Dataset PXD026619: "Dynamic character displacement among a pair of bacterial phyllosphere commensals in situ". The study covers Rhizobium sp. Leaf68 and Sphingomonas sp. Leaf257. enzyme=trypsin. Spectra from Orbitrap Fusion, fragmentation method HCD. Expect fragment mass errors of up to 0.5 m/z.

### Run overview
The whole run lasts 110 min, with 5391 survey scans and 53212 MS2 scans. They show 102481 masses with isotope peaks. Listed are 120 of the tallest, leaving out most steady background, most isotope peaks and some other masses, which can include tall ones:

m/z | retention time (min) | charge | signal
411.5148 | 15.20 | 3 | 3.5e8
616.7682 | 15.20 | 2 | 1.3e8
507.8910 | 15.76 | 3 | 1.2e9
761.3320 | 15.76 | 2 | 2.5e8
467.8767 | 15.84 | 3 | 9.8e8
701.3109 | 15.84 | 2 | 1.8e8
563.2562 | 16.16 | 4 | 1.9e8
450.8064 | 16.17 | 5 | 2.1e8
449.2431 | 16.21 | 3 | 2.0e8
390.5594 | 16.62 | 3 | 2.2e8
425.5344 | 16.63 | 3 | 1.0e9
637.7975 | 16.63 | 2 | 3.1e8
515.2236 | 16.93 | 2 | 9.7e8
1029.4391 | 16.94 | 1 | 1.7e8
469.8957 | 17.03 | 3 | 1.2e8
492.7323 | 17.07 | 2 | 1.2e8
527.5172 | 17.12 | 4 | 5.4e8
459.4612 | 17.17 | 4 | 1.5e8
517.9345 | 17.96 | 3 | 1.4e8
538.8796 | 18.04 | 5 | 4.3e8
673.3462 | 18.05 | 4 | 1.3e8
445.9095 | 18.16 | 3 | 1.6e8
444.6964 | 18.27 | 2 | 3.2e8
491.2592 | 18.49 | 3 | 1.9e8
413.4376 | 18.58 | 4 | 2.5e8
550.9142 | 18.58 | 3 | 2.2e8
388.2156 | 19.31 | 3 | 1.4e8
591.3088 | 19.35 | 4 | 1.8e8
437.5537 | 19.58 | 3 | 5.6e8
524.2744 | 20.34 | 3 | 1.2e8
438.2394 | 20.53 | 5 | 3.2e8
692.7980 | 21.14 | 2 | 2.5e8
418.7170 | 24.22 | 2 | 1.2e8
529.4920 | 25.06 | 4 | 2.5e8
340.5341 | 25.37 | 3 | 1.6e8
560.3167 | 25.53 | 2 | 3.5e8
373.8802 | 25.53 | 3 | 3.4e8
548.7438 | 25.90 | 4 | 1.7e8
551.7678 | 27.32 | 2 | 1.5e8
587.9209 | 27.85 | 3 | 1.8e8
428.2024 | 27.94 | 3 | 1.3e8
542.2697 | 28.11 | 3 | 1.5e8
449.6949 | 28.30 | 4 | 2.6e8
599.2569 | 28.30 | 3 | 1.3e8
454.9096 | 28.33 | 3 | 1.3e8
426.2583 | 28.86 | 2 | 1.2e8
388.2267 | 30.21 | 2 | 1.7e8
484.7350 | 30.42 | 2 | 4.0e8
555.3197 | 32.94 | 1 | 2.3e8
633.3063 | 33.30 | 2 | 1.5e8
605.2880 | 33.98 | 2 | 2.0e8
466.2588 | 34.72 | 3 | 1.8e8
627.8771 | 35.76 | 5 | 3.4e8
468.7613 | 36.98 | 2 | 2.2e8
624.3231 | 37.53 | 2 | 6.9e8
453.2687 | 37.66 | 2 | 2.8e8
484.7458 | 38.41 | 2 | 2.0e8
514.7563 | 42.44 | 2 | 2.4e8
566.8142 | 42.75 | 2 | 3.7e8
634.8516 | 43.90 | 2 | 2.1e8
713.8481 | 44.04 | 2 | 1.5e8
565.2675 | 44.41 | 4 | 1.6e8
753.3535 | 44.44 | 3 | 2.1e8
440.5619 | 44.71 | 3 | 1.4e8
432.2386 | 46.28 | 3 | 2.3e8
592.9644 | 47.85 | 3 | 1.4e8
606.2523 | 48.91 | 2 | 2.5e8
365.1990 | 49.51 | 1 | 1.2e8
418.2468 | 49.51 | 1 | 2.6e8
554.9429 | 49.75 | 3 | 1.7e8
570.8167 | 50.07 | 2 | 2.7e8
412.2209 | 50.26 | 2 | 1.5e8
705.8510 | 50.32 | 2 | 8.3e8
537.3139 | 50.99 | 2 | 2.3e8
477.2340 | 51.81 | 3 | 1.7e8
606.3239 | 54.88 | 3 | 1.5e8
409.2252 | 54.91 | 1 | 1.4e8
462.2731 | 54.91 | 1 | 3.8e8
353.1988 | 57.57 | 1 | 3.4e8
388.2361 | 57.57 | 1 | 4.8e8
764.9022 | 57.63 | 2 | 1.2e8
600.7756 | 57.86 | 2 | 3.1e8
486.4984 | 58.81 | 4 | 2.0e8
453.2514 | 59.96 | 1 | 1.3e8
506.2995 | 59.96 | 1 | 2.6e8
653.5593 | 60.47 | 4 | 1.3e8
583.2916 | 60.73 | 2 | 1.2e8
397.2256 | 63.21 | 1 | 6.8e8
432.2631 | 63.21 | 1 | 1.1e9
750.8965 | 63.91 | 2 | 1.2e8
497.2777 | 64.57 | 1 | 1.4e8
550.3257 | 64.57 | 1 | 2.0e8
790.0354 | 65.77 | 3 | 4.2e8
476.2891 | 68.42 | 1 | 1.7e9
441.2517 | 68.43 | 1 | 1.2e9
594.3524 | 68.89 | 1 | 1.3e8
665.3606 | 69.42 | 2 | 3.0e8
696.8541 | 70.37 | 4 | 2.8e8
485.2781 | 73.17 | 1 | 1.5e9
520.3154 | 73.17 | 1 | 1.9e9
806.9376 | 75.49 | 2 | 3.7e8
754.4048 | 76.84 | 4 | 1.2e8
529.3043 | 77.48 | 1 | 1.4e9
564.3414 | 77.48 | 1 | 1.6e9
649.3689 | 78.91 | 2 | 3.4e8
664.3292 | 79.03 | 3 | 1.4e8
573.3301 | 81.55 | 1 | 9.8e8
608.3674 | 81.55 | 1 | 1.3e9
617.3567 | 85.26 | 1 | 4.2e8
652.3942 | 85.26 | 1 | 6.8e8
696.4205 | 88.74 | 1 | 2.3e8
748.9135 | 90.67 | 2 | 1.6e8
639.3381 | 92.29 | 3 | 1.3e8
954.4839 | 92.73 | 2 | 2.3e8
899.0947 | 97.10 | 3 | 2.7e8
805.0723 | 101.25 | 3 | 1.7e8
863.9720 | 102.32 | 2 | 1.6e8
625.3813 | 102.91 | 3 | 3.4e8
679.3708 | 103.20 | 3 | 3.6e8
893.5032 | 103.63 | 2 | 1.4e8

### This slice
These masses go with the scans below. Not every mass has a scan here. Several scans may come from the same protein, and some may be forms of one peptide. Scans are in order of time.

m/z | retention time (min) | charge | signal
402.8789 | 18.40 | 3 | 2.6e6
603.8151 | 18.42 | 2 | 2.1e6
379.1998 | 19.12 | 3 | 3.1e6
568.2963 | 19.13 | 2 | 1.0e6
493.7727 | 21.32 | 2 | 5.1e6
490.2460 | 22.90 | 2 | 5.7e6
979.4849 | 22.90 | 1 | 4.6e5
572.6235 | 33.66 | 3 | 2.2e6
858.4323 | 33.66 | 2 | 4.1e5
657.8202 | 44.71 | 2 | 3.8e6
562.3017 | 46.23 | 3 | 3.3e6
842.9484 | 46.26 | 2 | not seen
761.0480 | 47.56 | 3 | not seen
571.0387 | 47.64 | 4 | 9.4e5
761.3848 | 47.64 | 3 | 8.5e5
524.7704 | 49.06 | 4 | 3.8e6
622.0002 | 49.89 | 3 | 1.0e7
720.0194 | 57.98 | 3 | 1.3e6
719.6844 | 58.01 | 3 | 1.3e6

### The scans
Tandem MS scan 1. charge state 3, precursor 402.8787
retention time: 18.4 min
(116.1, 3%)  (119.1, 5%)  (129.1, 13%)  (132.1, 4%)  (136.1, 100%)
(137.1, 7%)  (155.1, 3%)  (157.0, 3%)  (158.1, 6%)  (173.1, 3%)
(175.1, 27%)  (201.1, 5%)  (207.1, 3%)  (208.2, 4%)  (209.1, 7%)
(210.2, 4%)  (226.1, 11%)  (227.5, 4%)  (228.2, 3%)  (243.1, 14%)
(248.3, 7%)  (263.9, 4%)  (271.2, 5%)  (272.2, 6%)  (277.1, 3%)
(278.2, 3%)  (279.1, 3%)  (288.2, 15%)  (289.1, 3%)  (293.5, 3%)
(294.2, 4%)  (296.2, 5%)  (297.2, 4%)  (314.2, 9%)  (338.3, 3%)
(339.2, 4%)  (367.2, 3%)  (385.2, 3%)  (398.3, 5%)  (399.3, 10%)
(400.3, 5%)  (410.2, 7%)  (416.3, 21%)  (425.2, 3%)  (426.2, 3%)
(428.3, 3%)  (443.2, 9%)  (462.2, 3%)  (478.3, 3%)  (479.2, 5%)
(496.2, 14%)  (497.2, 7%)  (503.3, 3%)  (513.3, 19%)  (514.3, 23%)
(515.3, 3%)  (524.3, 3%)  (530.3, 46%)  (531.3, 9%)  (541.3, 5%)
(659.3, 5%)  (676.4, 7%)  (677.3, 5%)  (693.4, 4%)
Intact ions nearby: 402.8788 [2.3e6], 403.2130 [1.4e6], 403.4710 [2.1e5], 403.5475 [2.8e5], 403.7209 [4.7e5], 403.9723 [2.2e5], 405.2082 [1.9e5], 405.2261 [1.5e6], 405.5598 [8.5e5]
Likeliest peptide: NKAEAYNQLR (firm, 99%)
Source protein: Peptide chain release factor 2 (prfB, A0ABU5LQW4, Sphingomonas sanguinis)
Interpreted peaks: 175.1 -> y1+, 288.2 -> y2+, 416.3 -> y3+, 530.3 -> y4+, 693.4 -> y5+, 243.1 -> b2+, 314.2 -> b3+, 443.2 -> b4+, 514.3 -> b5+, 398.3 -> y3-H2O+, 399.3 -> y3-NH3+, 513.3 -> y4-NH3+, 226.1 -> b2-NH3+, 425.2 -> b4-H2O+, 496.2 -> b5-H2O+, 136.1 -> Y immonium, 515.3 -> b5+ 13C, 531.3 -> y4+ 13C

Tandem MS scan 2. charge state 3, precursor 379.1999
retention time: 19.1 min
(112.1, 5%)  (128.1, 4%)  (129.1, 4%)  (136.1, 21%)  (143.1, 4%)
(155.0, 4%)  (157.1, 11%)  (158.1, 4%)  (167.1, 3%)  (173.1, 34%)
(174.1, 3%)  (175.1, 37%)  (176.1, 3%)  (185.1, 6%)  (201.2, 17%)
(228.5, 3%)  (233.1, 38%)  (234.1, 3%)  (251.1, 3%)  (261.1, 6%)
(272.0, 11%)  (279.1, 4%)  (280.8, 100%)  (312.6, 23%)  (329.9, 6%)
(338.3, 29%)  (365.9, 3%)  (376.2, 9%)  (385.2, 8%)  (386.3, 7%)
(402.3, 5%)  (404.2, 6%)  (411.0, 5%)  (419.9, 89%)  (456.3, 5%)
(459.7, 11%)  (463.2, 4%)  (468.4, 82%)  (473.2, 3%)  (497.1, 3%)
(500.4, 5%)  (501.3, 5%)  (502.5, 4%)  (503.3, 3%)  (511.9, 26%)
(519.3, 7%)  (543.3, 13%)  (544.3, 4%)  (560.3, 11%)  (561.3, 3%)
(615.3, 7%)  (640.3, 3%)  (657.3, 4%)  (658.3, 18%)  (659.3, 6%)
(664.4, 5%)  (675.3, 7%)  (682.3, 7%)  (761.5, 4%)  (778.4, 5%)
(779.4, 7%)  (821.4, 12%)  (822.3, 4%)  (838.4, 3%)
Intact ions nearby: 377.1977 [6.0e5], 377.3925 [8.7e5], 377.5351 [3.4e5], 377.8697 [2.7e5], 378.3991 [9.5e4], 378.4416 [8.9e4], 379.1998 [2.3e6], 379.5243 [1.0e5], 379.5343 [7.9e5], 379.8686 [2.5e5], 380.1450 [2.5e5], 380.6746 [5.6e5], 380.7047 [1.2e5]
Likeliest peptide: ISPYDSAARR (firm, 99%)
Source protein: Peptide chain release factor 2 (prfB, A0ABU5LQW4, Sphingomonas sanguinis)
Interpreted peaks: 175.1 -> y1+, 402.3 -> y3+, 473.2 -> y4+, 560.3 -> y5+, 280.8 -> y5++, 675.3 -> y6+, 338.3 -> y6++, 838.4 -> y7+, 419.9 -> y7++, 468.4 -> y8++, 312.6 -> y8+++, 511.9 -> y9++, 201.2 -> b2+, 157.1 -> y1-H2O+, 385.2 -> y3-NH3+, 543.3 -> y5-NH3+, 658.3 -> y6-NH3+, 821.4 -> y7-NH3+, 173.1 -> a2+, 459.7 -> y8-H2O++ or y8-NH3++, 136.1 -> Y immonium, 544.3 -> y5-NH3+ 13C, 561.3 -> y5+ 13C, 659.3 -> y6-NH3+ 13C, 822.3 -> y7-NH3+ 13C

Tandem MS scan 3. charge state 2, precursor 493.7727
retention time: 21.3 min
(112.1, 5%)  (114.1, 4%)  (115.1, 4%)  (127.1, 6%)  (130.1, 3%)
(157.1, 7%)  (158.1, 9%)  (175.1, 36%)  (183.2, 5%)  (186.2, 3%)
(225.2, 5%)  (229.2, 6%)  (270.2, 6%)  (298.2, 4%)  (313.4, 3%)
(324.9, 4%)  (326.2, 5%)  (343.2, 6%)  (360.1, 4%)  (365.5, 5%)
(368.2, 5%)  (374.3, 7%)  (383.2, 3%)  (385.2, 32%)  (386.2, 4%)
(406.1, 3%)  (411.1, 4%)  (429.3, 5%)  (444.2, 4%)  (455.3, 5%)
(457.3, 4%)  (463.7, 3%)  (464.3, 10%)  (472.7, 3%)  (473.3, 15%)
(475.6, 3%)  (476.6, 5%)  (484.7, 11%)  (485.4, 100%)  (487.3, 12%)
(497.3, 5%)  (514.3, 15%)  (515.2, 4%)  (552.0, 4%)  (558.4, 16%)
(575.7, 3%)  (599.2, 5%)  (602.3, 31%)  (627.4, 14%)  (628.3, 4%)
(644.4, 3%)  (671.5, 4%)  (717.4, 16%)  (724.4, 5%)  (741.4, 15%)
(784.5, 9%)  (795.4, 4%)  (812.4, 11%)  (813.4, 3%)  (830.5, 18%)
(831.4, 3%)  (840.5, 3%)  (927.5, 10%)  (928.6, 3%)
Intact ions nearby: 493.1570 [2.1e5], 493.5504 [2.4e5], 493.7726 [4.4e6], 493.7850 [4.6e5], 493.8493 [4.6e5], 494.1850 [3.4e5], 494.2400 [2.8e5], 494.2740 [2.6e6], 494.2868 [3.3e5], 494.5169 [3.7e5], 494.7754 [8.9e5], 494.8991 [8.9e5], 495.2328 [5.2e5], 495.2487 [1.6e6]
Likeliest peptide: RLDELNAR (firm, 99%)
Source protein: Peptide chain release factor 2 (prfB, A0ABU5LQW4, Sphingomonas sanguinis)
Interpreted peaks: 175.1 -> y1+, 473.3 -> y4+, 602.3 -> y5+, 717.4 -> y6+, 830.5 -> y7+, 270.2 -> b2+, 385.2 -> b3+, 514.3 -> b4+, 627.4 -> b5+, 741.4 -> b6+, 812.4 -> b7+, 157.1 -> y1-H2O+, 158.1 -> y1-NH3+, 229.2 -> y2-NH3+, 343.2 -> y3-NH3+, 455.3 -> y4-H2O+, 368.2 -> b3-NH3+, 497.3 -> b4-NH3+, 724.4 -> b6-NH3+, 795.4 -> b7-NH3+, 784.5 -> a7+, 484.7 -> precursor-H2O++, 386.2 -> b3+ 13C, 515.2 -> b4+ 13C, 628.3 -> b5+ 13C, 831.4 -> y7+ 13C

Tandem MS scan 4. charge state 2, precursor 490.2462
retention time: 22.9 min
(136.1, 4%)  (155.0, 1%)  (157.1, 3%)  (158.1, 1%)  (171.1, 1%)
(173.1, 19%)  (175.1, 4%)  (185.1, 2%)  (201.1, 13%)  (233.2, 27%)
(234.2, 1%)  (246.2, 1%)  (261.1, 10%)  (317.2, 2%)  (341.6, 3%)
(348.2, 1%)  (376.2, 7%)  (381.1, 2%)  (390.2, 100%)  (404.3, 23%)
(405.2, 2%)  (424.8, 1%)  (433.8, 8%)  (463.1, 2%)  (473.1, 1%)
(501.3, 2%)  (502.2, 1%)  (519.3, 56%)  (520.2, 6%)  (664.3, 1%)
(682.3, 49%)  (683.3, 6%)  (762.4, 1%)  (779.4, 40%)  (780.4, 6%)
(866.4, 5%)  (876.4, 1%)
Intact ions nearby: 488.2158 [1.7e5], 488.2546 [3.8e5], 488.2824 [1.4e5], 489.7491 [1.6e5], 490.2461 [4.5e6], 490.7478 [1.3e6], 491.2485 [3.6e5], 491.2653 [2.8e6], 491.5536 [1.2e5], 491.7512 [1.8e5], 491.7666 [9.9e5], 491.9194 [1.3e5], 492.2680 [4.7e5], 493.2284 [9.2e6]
Compared with scan 2, the neutral mass is about 156.10 Da lighter. Recurring here: that scan's b2+ and y1+. Shifted by that mass: that scan's y3+ to 246.2 (y2+ here), y4+ to 317.2 (y3+ here), y5+ to 404.3 (y4+ here), y6+ to 519.3 (y5+ here), y7+ to 682.3 (y6+ here).
Likeliest peptide: ISPYDSAAR (firm, 99%)
Source protein: Peptide chain release factor 2 (prfB, A0ABU5LQW4, Sphingomonas sanguinis)
Interpreted peaks: 175.1 -> y1+, 246.2 -> y2+, 317.2 -> y3+, 404.3 -> y4+, 519.3 -> y5+, 682.3 -> y6+, 341.6 -> y6++, 779.4 -> y7+, 390.2 -> y7++, 866.4 -> y8+, 433.8 -> y8++, 201.1 -> b2+, 157.1 -> y1-H2O+, 664.3 -> y6-H2O+, 381.1 -> y7-H2O++, 173.1 -> a2+, 136.1 -> Y immonium, 405.2 -> y4+ 13C, 520.2 -> y5+ 13C, 683.3 -> y6+ 13C, 780.4 -> y7+ 13C

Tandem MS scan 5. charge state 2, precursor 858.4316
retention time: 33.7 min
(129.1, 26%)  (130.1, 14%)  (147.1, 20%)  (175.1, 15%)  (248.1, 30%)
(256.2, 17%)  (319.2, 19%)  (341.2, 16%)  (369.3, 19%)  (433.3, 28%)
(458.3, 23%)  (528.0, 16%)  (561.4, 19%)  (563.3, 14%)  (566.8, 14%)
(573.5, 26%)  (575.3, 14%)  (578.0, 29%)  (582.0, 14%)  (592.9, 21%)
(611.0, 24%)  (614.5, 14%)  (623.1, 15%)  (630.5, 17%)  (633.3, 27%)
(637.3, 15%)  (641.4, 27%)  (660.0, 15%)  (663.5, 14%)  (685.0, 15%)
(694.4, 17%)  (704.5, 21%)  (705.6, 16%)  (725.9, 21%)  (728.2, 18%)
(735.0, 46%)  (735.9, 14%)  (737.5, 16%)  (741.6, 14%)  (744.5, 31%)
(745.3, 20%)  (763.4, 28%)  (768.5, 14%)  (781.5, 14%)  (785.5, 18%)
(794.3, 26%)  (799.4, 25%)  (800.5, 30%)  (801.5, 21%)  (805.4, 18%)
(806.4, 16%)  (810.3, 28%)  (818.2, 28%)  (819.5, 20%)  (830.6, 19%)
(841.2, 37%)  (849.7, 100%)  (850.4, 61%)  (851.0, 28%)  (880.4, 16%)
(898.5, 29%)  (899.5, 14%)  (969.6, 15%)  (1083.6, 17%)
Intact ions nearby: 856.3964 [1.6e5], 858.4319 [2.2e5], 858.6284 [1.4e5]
Likeliest peptide: ELAEREAVANAENATK (firm, 99%)
Source protein: Peptide chain release factor 2 (prfB, A0ABU5LQW4, Sphingomonas sanguinis)
Interpreted peaks: 147.1 -> y1+, 248.1 -> y2+, 319.2 -> y3+, 433.3 -> y4+, 633.3 -> y6+, 637.3 -> y12++, 737.5 -> y14++, 799.4 -> b7+, 898.5 -> b8+, 1083.6 -> b10+, 735.0 -> b14++, 129.1 -> y1-H2O+, 880.4 -> b8-H2O+, 849.7 -> precursor-H2O++, 850.4 -> precursor-NH3++, 899.5 -> b8+ 13C

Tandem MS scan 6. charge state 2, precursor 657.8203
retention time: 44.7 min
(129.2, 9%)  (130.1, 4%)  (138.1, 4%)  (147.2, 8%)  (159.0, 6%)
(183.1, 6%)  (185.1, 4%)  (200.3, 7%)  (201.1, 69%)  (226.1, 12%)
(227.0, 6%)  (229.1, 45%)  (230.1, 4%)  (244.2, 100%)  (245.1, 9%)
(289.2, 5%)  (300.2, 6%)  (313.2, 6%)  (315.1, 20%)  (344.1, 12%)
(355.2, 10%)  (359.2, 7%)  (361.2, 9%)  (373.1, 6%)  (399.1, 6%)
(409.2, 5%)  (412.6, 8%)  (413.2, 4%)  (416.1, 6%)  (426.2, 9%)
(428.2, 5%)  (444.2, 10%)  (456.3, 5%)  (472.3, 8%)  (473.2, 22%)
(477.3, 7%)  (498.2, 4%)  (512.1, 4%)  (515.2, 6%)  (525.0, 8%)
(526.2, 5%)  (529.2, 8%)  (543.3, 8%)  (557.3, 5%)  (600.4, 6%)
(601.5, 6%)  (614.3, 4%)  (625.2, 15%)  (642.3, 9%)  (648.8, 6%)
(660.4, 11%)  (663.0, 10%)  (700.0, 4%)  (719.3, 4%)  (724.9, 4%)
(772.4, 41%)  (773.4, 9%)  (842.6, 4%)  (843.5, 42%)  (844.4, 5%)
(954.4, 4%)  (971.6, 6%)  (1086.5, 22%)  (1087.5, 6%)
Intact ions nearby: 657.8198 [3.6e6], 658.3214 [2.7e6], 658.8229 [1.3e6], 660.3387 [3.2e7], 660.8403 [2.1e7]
Likeliest peptide: VEDQALWNDPK (firm, 99%)
Source protein: Peptide chain release factor 2 (prfB, A0ABU5LQW4, Sphingomonas sanguinis)
Interpreted peaks: 147.2 -> y1+, 244.2 -> y2+, 359.2 -> y3+, 473.2 -> y4+, 772.4 -> y6+, 843.5 -> y7+, 971.6 -> y8+, 1086.5 -> y9+, 229.1 -> b2+, 344.1 -> b3+, 472.3 -> b4+, 543.3 -> b5+, 129.2 -> y1-H2O+, 226.1 -> y2-H2O+, 456.3 -> y4-NH3+, 642.3 -> y5-NH3+, 954.4 -> y8-NH3+, 201.1 -> a2+, 444.2 -> a4+, 515.2 -> a5+, 648.8 -> precursor-H2O++, 773.4 -> y6+ 13C, 844.4 -> y7+ 13C, 1087.5 -> y9+ 13C

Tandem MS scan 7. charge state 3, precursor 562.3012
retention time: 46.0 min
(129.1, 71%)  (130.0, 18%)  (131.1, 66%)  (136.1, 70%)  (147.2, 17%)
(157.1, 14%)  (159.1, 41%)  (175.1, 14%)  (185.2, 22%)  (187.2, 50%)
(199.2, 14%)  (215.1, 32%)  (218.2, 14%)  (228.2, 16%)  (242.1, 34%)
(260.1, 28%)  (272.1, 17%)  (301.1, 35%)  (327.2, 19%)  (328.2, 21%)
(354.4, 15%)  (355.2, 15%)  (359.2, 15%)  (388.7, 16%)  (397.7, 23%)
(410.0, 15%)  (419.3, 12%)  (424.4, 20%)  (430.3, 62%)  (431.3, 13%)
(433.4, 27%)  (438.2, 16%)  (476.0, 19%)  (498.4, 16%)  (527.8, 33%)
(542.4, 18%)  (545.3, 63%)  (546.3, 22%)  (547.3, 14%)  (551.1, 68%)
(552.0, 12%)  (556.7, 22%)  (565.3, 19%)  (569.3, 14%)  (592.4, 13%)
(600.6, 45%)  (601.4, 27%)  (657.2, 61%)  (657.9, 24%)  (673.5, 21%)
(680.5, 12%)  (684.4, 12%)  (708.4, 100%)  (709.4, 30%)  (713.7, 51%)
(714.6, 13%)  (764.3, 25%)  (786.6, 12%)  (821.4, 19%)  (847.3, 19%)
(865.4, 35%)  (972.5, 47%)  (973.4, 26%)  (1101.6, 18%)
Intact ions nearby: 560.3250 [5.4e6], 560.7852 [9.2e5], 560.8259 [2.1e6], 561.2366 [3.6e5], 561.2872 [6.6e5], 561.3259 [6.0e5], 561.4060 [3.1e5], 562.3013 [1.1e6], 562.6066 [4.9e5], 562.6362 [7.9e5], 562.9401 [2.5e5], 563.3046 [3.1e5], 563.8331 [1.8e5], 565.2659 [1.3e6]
Likeliest peptide: SATLLVKGENAYGYAK (firm, 99%)
Source protein: Peptide chain release factor 2 (prfB, A0ABU5LQW4, Sphingomonas sanguinis)
Interpreted peaks: 147.2 -> y1+, 218.2 -> y2+, 438.2 -> y4+, 786.6 -> y7+, 972.5 -> y9+, 551.1 -> y10++, 600.6 -> y11++, 657.2 -> y12++, 713.7 -> y13++, 764.3 -> y14++, 159.1 -> b2+, 260.1 -> b3+, 129.1 -> y1-H2O+, 242.1 -> b3-H2O+, 355.2 -> b4-H2O+, 498.4 -> b10-H2O++, 131.1 -> a2+, 556.7 -> precursor-H2O+++, 136.1 -> Y immonium, 973.4 -> y9+ 13C

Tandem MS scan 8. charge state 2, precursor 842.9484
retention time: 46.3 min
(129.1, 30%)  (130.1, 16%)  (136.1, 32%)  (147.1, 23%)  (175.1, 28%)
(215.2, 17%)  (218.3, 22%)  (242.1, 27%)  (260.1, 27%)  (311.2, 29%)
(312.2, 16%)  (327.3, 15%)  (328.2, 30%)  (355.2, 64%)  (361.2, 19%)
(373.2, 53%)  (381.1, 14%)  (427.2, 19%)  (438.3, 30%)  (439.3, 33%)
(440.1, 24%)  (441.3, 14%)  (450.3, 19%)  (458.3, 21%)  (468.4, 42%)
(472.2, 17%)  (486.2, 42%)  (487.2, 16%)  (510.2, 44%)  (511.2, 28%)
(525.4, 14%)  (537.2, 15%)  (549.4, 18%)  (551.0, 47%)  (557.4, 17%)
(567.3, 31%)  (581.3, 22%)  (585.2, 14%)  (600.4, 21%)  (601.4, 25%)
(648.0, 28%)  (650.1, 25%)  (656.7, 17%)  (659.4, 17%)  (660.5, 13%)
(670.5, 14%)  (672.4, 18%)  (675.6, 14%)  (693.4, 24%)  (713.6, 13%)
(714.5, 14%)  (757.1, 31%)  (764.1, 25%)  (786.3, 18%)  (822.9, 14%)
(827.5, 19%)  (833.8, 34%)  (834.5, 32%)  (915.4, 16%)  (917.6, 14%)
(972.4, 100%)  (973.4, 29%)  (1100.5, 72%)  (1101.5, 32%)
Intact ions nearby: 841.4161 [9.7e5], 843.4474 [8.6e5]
The same neutral mass as scan 7, in a different charge state and at about the same time. The peaks in common include that scan's y1+, y2+, y4+, y7+, y9+, y10++, y11++ and y14++.
Likeliest peptide: SATLLVKGENAYGYAK (firm, 99%)
Source protein: Peptide chain release factor 2 (prfB, A0ABU5LQW4, Sphingomonas sanguinis)
Interpreted peaks: 147.1 -> y1+, 218.3 -> y2+, 381.1 -> y3+, 438.3 -> y4+, 601.4 -> y5+, 672.4 -> y6+, 786.3 -> y7+, 915.4 -> y8+, 972.4 -> y9+, 1100.5 -> y10+, 551.0 -> y10++, 600.4 -> y11++, 764.1 -> y14++, 260.1 -> b3+, 373.2 -> b4+, 486.2 -> b5+, 585.2 -> b6+, 129.1 -> y1-H2O+, 242.1 -> b3-H2O+, 355.2 -> b4-H2O+, 567.3 -> b6-H2O+, 557.4 -> a6+, 458.3 -> a5+ or y8++, 713.6 -> b7+ or y13++, 833.8 -> precursor-H2O++, 136.1 -> Y immonium, 487.2 -> b5+ 13C, 973.4 -> y9+ 13C, 1101.5 -> y10+ 13C

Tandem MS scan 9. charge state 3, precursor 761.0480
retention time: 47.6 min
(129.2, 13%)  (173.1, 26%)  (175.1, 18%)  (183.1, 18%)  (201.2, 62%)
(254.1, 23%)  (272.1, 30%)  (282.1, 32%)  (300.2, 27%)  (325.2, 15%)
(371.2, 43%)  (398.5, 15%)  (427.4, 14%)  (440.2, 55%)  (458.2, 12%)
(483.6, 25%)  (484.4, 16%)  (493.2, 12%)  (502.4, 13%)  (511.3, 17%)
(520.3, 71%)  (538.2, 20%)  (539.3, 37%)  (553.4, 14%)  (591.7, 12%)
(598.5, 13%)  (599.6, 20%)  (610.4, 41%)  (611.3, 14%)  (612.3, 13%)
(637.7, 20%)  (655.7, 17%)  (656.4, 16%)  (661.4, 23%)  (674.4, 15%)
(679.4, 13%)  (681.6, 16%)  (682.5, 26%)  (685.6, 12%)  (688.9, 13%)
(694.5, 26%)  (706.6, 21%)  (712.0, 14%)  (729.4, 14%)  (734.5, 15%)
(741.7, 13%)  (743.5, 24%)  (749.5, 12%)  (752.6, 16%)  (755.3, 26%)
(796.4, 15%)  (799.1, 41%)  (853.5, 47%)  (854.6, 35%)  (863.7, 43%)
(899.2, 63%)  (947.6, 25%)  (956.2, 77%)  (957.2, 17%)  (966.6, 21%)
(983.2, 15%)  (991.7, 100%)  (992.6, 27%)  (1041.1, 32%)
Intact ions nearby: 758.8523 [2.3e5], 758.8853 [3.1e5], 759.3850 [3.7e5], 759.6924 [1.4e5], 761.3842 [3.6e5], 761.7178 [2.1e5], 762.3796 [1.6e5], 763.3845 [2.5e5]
Likeliest peptide: EAVANAENATKTDIGWGHQIR (firm, 99%)
Source protein: Peptide chain release factor 2 (prfB, A0ABU5LQW4, Sphingomonas sanguinis)
Interpreted peaks: 175.1 -> y1+, 553.4 -> y4+, 610.4 -> y5+, 796.4 -> y6+, 853.5 -> y7+, 427.4 -> y7++, 966.6 -> y8+, 706.6 -> y12++, 799.1 -> y14++, 863.7 -> y15++, 899.2 -> y16++, 956.2 -> y17++, 991.7 -> y18++, 1041.1 -> y19++, 201.2 -> b2+, 300.2 -> b3+, 371.2 -> b4+, 743.5 -> b15++, 183.1 -> b2-H2O+, 282.1 -> b3-H2O+, 538.2 -> b6-H2O+, 539.3 -> b6-NH3+, 734.5 -> b15-H2O++, 173.1 -> a2+, 272.1 -> a3+, 755.3 -> precursor-H2O+++, 611.3 -> y5+ 13C

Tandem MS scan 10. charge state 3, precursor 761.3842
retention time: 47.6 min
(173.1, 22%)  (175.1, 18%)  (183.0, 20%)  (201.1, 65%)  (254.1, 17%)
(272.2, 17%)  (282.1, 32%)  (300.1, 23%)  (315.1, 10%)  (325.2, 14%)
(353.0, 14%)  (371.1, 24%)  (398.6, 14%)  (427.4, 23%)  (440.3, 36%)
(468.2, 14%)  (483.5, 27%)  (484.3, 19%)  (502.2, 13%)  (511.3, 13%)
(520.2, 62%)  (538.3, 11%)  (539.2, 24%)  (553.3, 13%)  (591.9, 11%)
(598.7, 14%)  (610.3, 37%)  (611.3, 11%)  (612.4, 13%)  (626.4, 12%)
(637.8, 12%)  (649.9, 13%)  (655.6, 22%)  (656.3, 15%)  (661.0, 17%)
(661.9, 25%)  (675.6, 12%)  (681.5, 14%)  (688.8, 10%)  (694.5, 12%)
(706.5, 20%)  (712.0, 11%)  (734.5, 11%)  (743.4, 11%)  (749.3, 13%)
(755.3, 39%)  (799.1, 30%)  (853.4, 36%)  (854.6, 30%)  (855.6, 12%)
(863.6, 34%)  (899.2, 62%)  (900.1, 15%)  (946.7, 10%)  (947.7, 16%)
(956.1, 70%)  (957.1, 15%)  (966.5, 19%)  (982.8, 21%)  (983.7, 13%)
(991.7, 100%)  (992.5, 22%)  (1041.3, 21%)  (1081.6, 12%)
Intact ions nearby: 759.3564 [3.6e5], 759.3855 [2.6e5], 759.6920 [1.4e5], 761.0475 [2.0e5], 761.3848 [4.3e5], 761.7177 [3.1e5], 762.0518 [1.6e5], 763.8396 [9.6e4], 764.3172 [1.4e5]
Likeliest peptide: EAVANAENATKTDIGWGHQIR picked at isotope +1 (firm, 99%)
Source protein: Peptide chain release factor 2 (prfB, A0ABU5LQW4, Sphingomonas sanguinis)
Interpreted peaks: 175.1 -> y1+, 553.3 -> y4+, 610.3 -> y5+, 853.4 -> y7+, 427.4 -> y7++, 966.5 -> y8+, 1081.6 -> y9+, 706.5 -> y12++, 799.1 -> y14++, 863.6 -> y15++, 899.2 -> y16++, 956.1 -> y17++, 991.7 -> y18++, 1041.3 -> y19++, 201.1 -> b2+, 300.1 -> b3+, 371.1 -> b4+, 743.4 -> b15++, 282.1 -> b3-H2O+, 468.2 -> b5-NH3+, 538.3 -> b6-H2O+, 539.2 -> b6-NH3+, 734.5 -> b15-H2O++, 173.1 -> a2+, 272.2 -> a3+, 591.9 -> y10++ or b12-H2O++, 755.3 -> precursor-H2O+++, 611.3 -> y5+ 13C

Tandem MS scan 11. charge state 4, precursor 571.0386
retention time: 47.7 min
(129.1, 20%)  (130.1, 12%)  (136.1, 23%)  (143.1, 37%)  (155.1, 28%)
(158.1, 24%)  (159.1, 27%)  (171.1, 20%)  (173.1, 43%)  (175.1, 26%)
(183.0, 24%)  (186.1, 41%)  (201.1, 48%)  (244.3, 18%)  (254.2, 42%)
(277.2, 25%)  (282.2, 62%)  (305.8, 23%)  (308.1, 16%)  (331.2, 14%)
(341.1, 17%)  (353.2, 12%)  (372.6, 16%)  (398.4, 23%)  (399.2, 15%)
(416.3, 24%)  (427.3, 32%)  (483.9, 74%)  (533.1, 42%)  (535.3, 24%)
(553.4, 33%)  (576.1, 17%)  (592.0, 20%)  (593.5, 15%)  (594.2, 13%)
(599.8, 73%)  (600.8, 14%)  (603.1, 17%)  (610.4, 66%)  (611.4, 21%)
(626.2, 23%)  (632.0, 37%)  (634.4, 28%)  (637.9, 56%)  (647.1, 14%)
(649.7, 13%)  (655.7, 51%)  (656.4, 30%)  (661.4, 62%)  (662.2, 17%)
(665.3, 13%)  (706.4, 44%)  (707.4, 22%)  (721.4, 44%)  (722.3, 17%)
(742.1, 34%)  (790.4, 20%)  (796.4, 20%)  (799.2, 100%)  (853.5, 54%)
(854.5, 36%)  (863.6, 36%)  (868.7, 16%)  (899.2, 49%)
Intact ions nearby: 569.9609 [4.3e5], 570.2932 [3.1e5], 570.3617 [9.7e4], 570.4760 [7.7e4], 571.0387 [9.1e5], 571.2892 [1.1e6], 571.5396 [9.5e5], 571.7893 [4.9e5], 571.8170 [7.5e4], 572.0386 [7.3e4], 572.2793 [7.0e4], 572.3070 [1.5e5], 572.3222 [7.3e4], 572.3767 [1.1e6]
The same neutral mass as scan 9, in a different charge state and at about the same time. Recurring here: scan 9's y5+, y6+, y7+, y7++, y12++, y14++, y15++ and y16++.
Likeliest peptide: EAVANAENATKTDIGWGHQIR (firm, 99%)
Source protein: Peptide chain release factor 2 (prfB, A0ABU5LQW4, Sphingomonas sanguinis)
Interpreted peaks: 175.1 -> y1+, 416.3 -> y3+, 553.4 -> y4+, 277.2 -> y4++, 610.4 -> y5+, 305.8 -> y5++, 796.4 -> y6+, 853.5 -> y7+, 427.3 -> y7++, 483.9 -> y8++, 655.7 -> y11++, 706.4 -> y12++, 742.1 -> y13++, 799.2 -> y14++, 533.1 -> y14+++, 863.6 -> y15++, 899.2 -> y16++, 599.8 -> y16+++, 637.9 -> y17+++, 661.4 -> y18+++, 201.1 -> b2+, 158.1 -> y1-NH3+, 535.3 -> y4-H2O+, 282.2 -> b3-H2O+, 353.2 -> b4-H2O+, 173.1 -> a2+, 592.0 -> y10++ or b12-H2O++, 159.1 -> W immonium, 611.4 -> y5+ 13C, 854.5 -> y7+ 13C

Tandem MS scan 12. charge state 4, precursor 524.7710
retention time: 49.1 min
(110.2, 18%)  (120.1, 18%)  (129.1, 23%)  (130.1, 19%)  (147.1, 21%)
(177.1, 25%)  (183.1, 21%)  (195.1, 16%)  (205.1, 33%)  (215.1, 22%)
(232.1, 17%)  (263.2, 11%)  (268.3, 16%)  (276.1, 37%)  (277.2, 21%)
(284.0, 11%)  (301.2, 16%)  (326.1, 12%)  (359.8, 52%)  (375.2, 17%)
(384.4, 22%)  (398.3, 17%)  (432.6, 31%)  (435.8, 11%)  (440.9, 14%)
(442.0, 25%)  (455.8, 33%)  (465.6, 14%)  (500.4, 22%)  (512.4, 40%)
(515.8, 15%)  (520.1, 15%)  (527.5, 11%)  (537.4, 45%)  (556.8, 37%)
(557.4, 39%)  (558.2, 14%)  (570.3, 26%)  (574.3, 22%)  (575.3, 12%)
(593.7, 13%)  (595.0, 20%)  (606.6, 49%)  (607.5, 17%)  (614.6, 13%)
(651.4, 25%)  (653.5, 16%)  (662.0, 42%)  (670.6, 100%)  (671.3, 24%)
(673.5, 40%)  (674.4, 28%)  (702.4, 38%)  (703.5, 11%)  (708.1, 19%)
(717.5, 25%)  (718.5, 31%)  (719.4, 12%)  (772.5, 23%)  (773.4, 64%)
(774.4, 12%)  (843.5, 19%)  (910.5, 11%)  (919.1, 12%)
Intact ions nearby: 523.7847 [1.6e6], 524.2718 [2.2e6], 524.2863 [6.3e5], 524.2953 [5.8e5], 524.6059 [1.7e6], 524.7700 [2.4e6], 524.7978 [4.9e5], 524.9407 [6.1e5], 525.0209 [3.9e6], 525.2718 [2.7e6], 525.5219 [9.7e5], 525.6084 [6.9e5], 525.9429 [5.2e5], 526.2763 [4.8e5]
Likeliest peptide: HGMKVELIDYHAGEQAGIK (firm, 99%)
Source protein: Peptide chain release factor 2 (prfB, A0ABU5LQW4, Sphingomonas sanguinis)
Interpreted peaks: 147.1 -> y1+, 702.4 -> y7+, 773.4 -> y8+, 910.5 -> y9+, 455.8 -> y9++, 537.4 -> y10++, 595.0 -> y11++, 651.4 -> y12++, 708.1 -> y13++, 772.5 -> y14++, 195.1 -> b2+, 326.1 -> b3+, 398.3 -> b7++, 512.4 -> b9++, 593.7 -> b10++, 919.1 -> b17++, 129.1 -> y1-H2O+, 177.1 -> b2-H2O+, 717.5 -> b13-H2O++, 703.5 -> y7+ 13C, 774.4 -> y8+ 13C

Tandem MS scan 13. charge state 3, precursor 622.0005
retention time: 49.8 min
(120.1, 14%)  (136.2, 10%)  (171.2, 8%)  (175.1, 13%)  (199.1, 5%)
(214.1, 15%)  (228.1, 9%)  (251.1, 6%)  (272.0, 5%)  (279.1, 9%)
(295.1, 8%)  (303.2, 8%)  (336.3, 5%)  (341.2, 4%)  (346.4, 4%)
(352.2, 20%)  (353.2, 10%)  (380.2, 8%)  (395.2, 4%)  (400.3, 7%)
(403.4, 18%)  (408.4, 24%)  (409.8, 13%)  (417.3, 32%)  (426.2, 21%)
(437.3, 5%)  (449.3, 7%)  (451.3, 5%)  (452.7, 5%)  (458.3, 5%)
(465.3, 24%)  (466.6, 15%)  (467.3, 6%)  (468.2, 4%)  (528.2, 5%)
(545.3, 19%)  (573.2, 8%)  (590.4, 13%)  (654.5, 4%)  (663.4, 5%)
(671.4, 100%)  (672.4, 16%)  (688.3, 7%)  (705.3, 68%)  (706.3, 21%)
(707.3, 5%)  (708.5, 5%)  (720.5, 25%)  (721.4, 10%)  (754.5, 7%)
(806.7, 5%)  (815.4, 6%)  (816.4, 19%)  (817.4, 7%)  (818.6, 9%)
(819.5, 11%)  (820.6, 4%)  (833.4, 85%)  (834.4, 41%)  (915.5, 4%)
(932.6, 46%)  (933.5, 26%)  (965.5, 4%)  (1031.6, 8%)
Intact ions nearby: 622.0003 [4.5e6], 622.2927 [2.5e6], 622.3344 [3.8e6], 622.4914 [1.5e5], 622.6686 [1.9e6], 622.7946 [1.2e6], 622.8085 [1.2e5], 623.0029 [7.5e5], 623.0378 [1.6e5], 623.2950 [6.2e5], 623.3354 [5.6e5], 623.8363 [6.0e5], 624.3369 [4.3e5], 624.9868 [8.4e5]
Likeliest peptide: ITHLPTGIVVQC(cam)QNQR (firm, 99%)
Source protein: Peptide chain release factor 2 (prfB, A0ABU5LQW4, Sphingomonas sanguinis)
Interpreted peaks: 175.1 -> y1+, 303.2 -> y2+, 545.3 -> y4+, 705.3 -> y5+, 573.2 -> y9++, 352.2 -> b3+, 465.3 -> b4+, 663.4 -> b6+, 720.5 -> b7+, 1031.6 -> b10+, 400.3 -> y3-NH3+, 528.2 -> y4-NH3+, 688.3 -> y5-NH3+, 816.4 -> y6-NH3+, 915.5 -> y7-NH3+, 437.3 -> a4+, 417.3 -> y3+ or b8++, 833.4 -> y6+ or b8+, 932.6 -> b9+ or y7+, 706.3 -> y5+ 13C, 721.4 -> b7+ 13C, 817.4 -> y6-NH3+ 13C

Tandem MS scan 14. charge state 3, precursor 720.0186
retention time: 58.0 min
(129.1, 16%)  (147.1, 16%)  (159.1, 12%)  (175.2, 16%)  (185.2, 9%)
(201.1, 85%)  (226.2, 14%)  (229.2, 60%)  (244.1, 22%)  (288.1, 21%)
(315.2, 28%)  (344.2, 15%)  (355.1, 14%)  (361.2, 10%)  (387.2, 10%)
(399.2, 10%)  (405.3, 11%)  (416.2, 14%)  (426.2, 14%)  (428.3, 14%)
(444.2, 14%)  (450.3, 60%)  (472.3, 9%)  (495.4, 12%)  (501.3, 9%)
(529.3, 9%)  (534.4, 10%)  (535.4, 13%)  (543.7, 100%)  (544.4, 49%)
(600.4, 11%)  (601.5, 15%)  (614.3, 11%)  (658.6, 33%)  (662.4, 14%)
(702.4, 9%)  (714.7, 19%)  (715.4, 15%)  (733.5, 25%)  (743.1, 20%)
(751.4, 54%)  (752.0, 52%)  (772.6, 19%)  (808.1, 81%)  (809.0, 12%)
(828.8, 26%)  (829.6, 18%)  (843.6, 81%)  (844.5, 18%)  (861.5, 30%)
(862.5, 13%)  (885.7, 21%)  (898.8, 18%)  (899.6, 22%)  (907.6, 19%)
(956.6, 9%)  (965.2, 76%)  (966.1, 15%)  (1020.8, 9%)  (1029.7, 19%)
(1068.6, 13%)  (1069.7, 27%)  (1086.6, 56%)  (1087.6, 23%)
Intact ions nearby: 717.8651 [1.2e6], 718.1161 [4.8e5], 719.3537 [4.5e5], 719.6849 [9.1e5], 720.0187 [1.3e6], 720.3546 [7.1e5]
Likeliest peptide: VEDQALWNDPKQAQEVMR picked at isotope +1 (firm, 99%)
Source protein: Peptide chain release factor 2 (prfB, A0ABU5LQW4, Sphingomonas sanguinis)
Interpreted peaks: 175.2 -> y1+, 405.3 -> y3+, 534.4 -> y4+, 662.4 -> y5+, 733.5 -> y6+, 861.5 -> y7+, 1086.6 -> y9+, 543.7 -> y9++, 601.5 -> y10++, 658.6 -> y11++, 751.4 -> y12++, 808.1 -> y13++, 843.6 -> y14++, 907.6 -> y15++, 965.2 -> y16++, 1029.7 -> y17++, 229.2 -> b2+, 344.2 -> b3+, 472.3 -> b4+, 387.2 -> y3-H2O+, 715.4 -> y6-H2O+, 1068.6 -> y9-H2O+, 201.1 -> a2+, 495.4 -> y8++ or y12-H2O+++, 159.1 -> W immonium, 862.5 -> y7+ 13C, 1087.6 -> y9+ 13C

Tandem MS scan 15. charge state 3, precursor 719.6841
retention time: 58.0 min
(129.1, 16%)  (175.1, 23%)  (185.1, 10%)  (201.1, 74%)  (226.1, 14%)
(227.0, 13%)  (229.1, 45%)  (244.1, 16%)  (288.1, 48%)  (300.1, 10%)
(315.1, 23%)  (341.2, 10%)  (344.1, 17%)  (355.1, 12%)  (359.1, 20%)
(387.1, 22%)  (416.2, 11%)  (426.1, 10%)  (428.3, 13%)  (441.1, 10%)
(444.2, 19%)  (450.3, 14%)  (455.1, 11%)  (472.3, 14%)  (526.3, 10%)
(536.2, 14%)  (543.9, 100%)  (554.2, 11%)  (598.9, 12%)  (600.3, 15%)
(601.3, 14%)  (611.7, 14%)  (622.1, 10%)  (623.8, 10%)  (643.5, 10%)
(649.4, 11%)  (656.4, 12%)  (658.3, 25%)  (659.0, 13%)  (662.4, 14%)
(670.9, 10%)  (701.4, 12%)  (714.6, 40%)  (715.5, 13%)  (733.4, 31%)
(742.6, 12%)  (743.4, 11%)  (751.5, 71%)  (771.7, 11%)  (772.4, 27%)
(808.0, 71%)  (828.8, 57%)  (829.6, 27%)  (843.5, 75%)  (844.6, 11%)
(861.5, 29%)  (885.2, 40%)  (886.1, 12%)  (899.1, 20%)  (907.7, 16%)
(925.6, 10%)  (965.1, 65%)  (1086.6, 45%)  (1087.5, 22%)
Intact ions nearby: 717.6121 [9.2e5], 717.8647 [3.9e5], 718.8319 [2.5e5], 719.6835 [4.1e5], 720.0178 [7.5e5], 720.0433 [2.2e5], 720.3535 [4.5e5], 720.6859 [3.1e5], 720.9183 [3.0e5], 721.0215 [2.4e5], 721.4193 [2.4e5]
Against scan 6, the neutral mass is about 842.40 Da heavier. Shared peaks include scan 6's b2+, b3+ and b4+. Moved by the same mass: that scan's y2+ to 1086.6 (y9+ here).
Likeliest peptide: VEDQALWNDPKQAQEVMR (firm, 99%)
Source protein: Peptide chain release factor 2 (prfB, A0ABU5LQW4, Sphingomonas sanguinis)
Interpreted peaks: 175.1 -> y1+, 662.4 -> y5+, 733.4 -> y6+, 861.5 -> y7+, 1086.6 -> y9+, 543.9 -> y9++, 658.3 -> y11++, 751.5 -> y12++, 808.0 -> y13++, 843.5 -> y14++, 907.7 -> y15++, 965.1 -> y16++, 229.1 -> b2+, 344.1 -> b3+, 472.3 -> b4+, 656.4 -> b6+, 536.2 -> b9++, 288.1 -> y2-H2O+, 201.1 -> a2+, 444.2 -> a4+, 1087.5 -> y9+ 13C

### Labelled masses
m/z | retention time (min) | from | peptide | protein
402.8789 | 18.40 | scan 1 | NKAEAYNQLR | prfB
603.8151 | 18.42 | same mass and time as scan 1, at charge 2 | NKAEAYNQLR | prfB
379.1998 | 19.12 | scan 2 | ISPYDSAARR | prfB
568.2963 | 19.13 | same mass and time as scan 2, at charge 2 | ISPYDSAARR | prfB
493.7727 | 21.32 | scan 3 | RLDELNAR | prfB
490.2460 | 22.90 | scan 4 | ISPYDSAAR | prfB
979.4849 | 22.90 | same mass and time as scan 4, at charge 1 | ISPYDSAAR | prfB
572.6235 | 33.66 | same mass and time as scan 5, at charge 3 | ELAEREAVANAENATK | prfB
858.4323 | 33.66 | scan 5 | ELAEREAVANAENATK | prfB
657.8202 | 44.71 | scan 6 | VEDQALWNDPK | prfB
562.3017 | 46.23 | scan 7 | SATLLVKGENAYGYAK | prfB
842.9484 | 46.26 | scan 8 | SATLLVKGENAYGYAK | prfB
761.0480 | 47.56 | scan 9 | EAVANAENATKTDIGWGHQIR | prfB
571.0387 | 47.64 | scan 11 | EAVANAENATKTDIGWGHQIR | prfB
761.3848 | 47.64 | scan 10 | EAVANAENATKTDIGWGHQIR picked at isotope +1 | prfB
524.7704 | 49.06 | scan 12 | HGMKVELIDYHAGEQAGIK | prfB
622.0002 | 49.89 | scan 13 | ITHLPTGIVVQC(cam)QNQR | prfB
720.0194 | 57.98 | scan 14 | VEDQALWNDPKQAQEVMR picked at isotope +1 | prfB
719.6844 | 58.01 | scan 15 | VEDQALWNDPKQAQEVMR | prfB

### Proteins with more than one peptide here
- Scans 1, 2, 3, 4, 5, 6, 7, 8, 9, 10, 11, 12, 13, 14 and 15: 11 peptides of Peptide chain release factor 2 (prfB, A0ABU5LQW4, Sphingomonas sanguinis). These scans cover residues 31-56, 157-191, 202-211, 261-276, 281-290 and 297-322 of its 375 residues.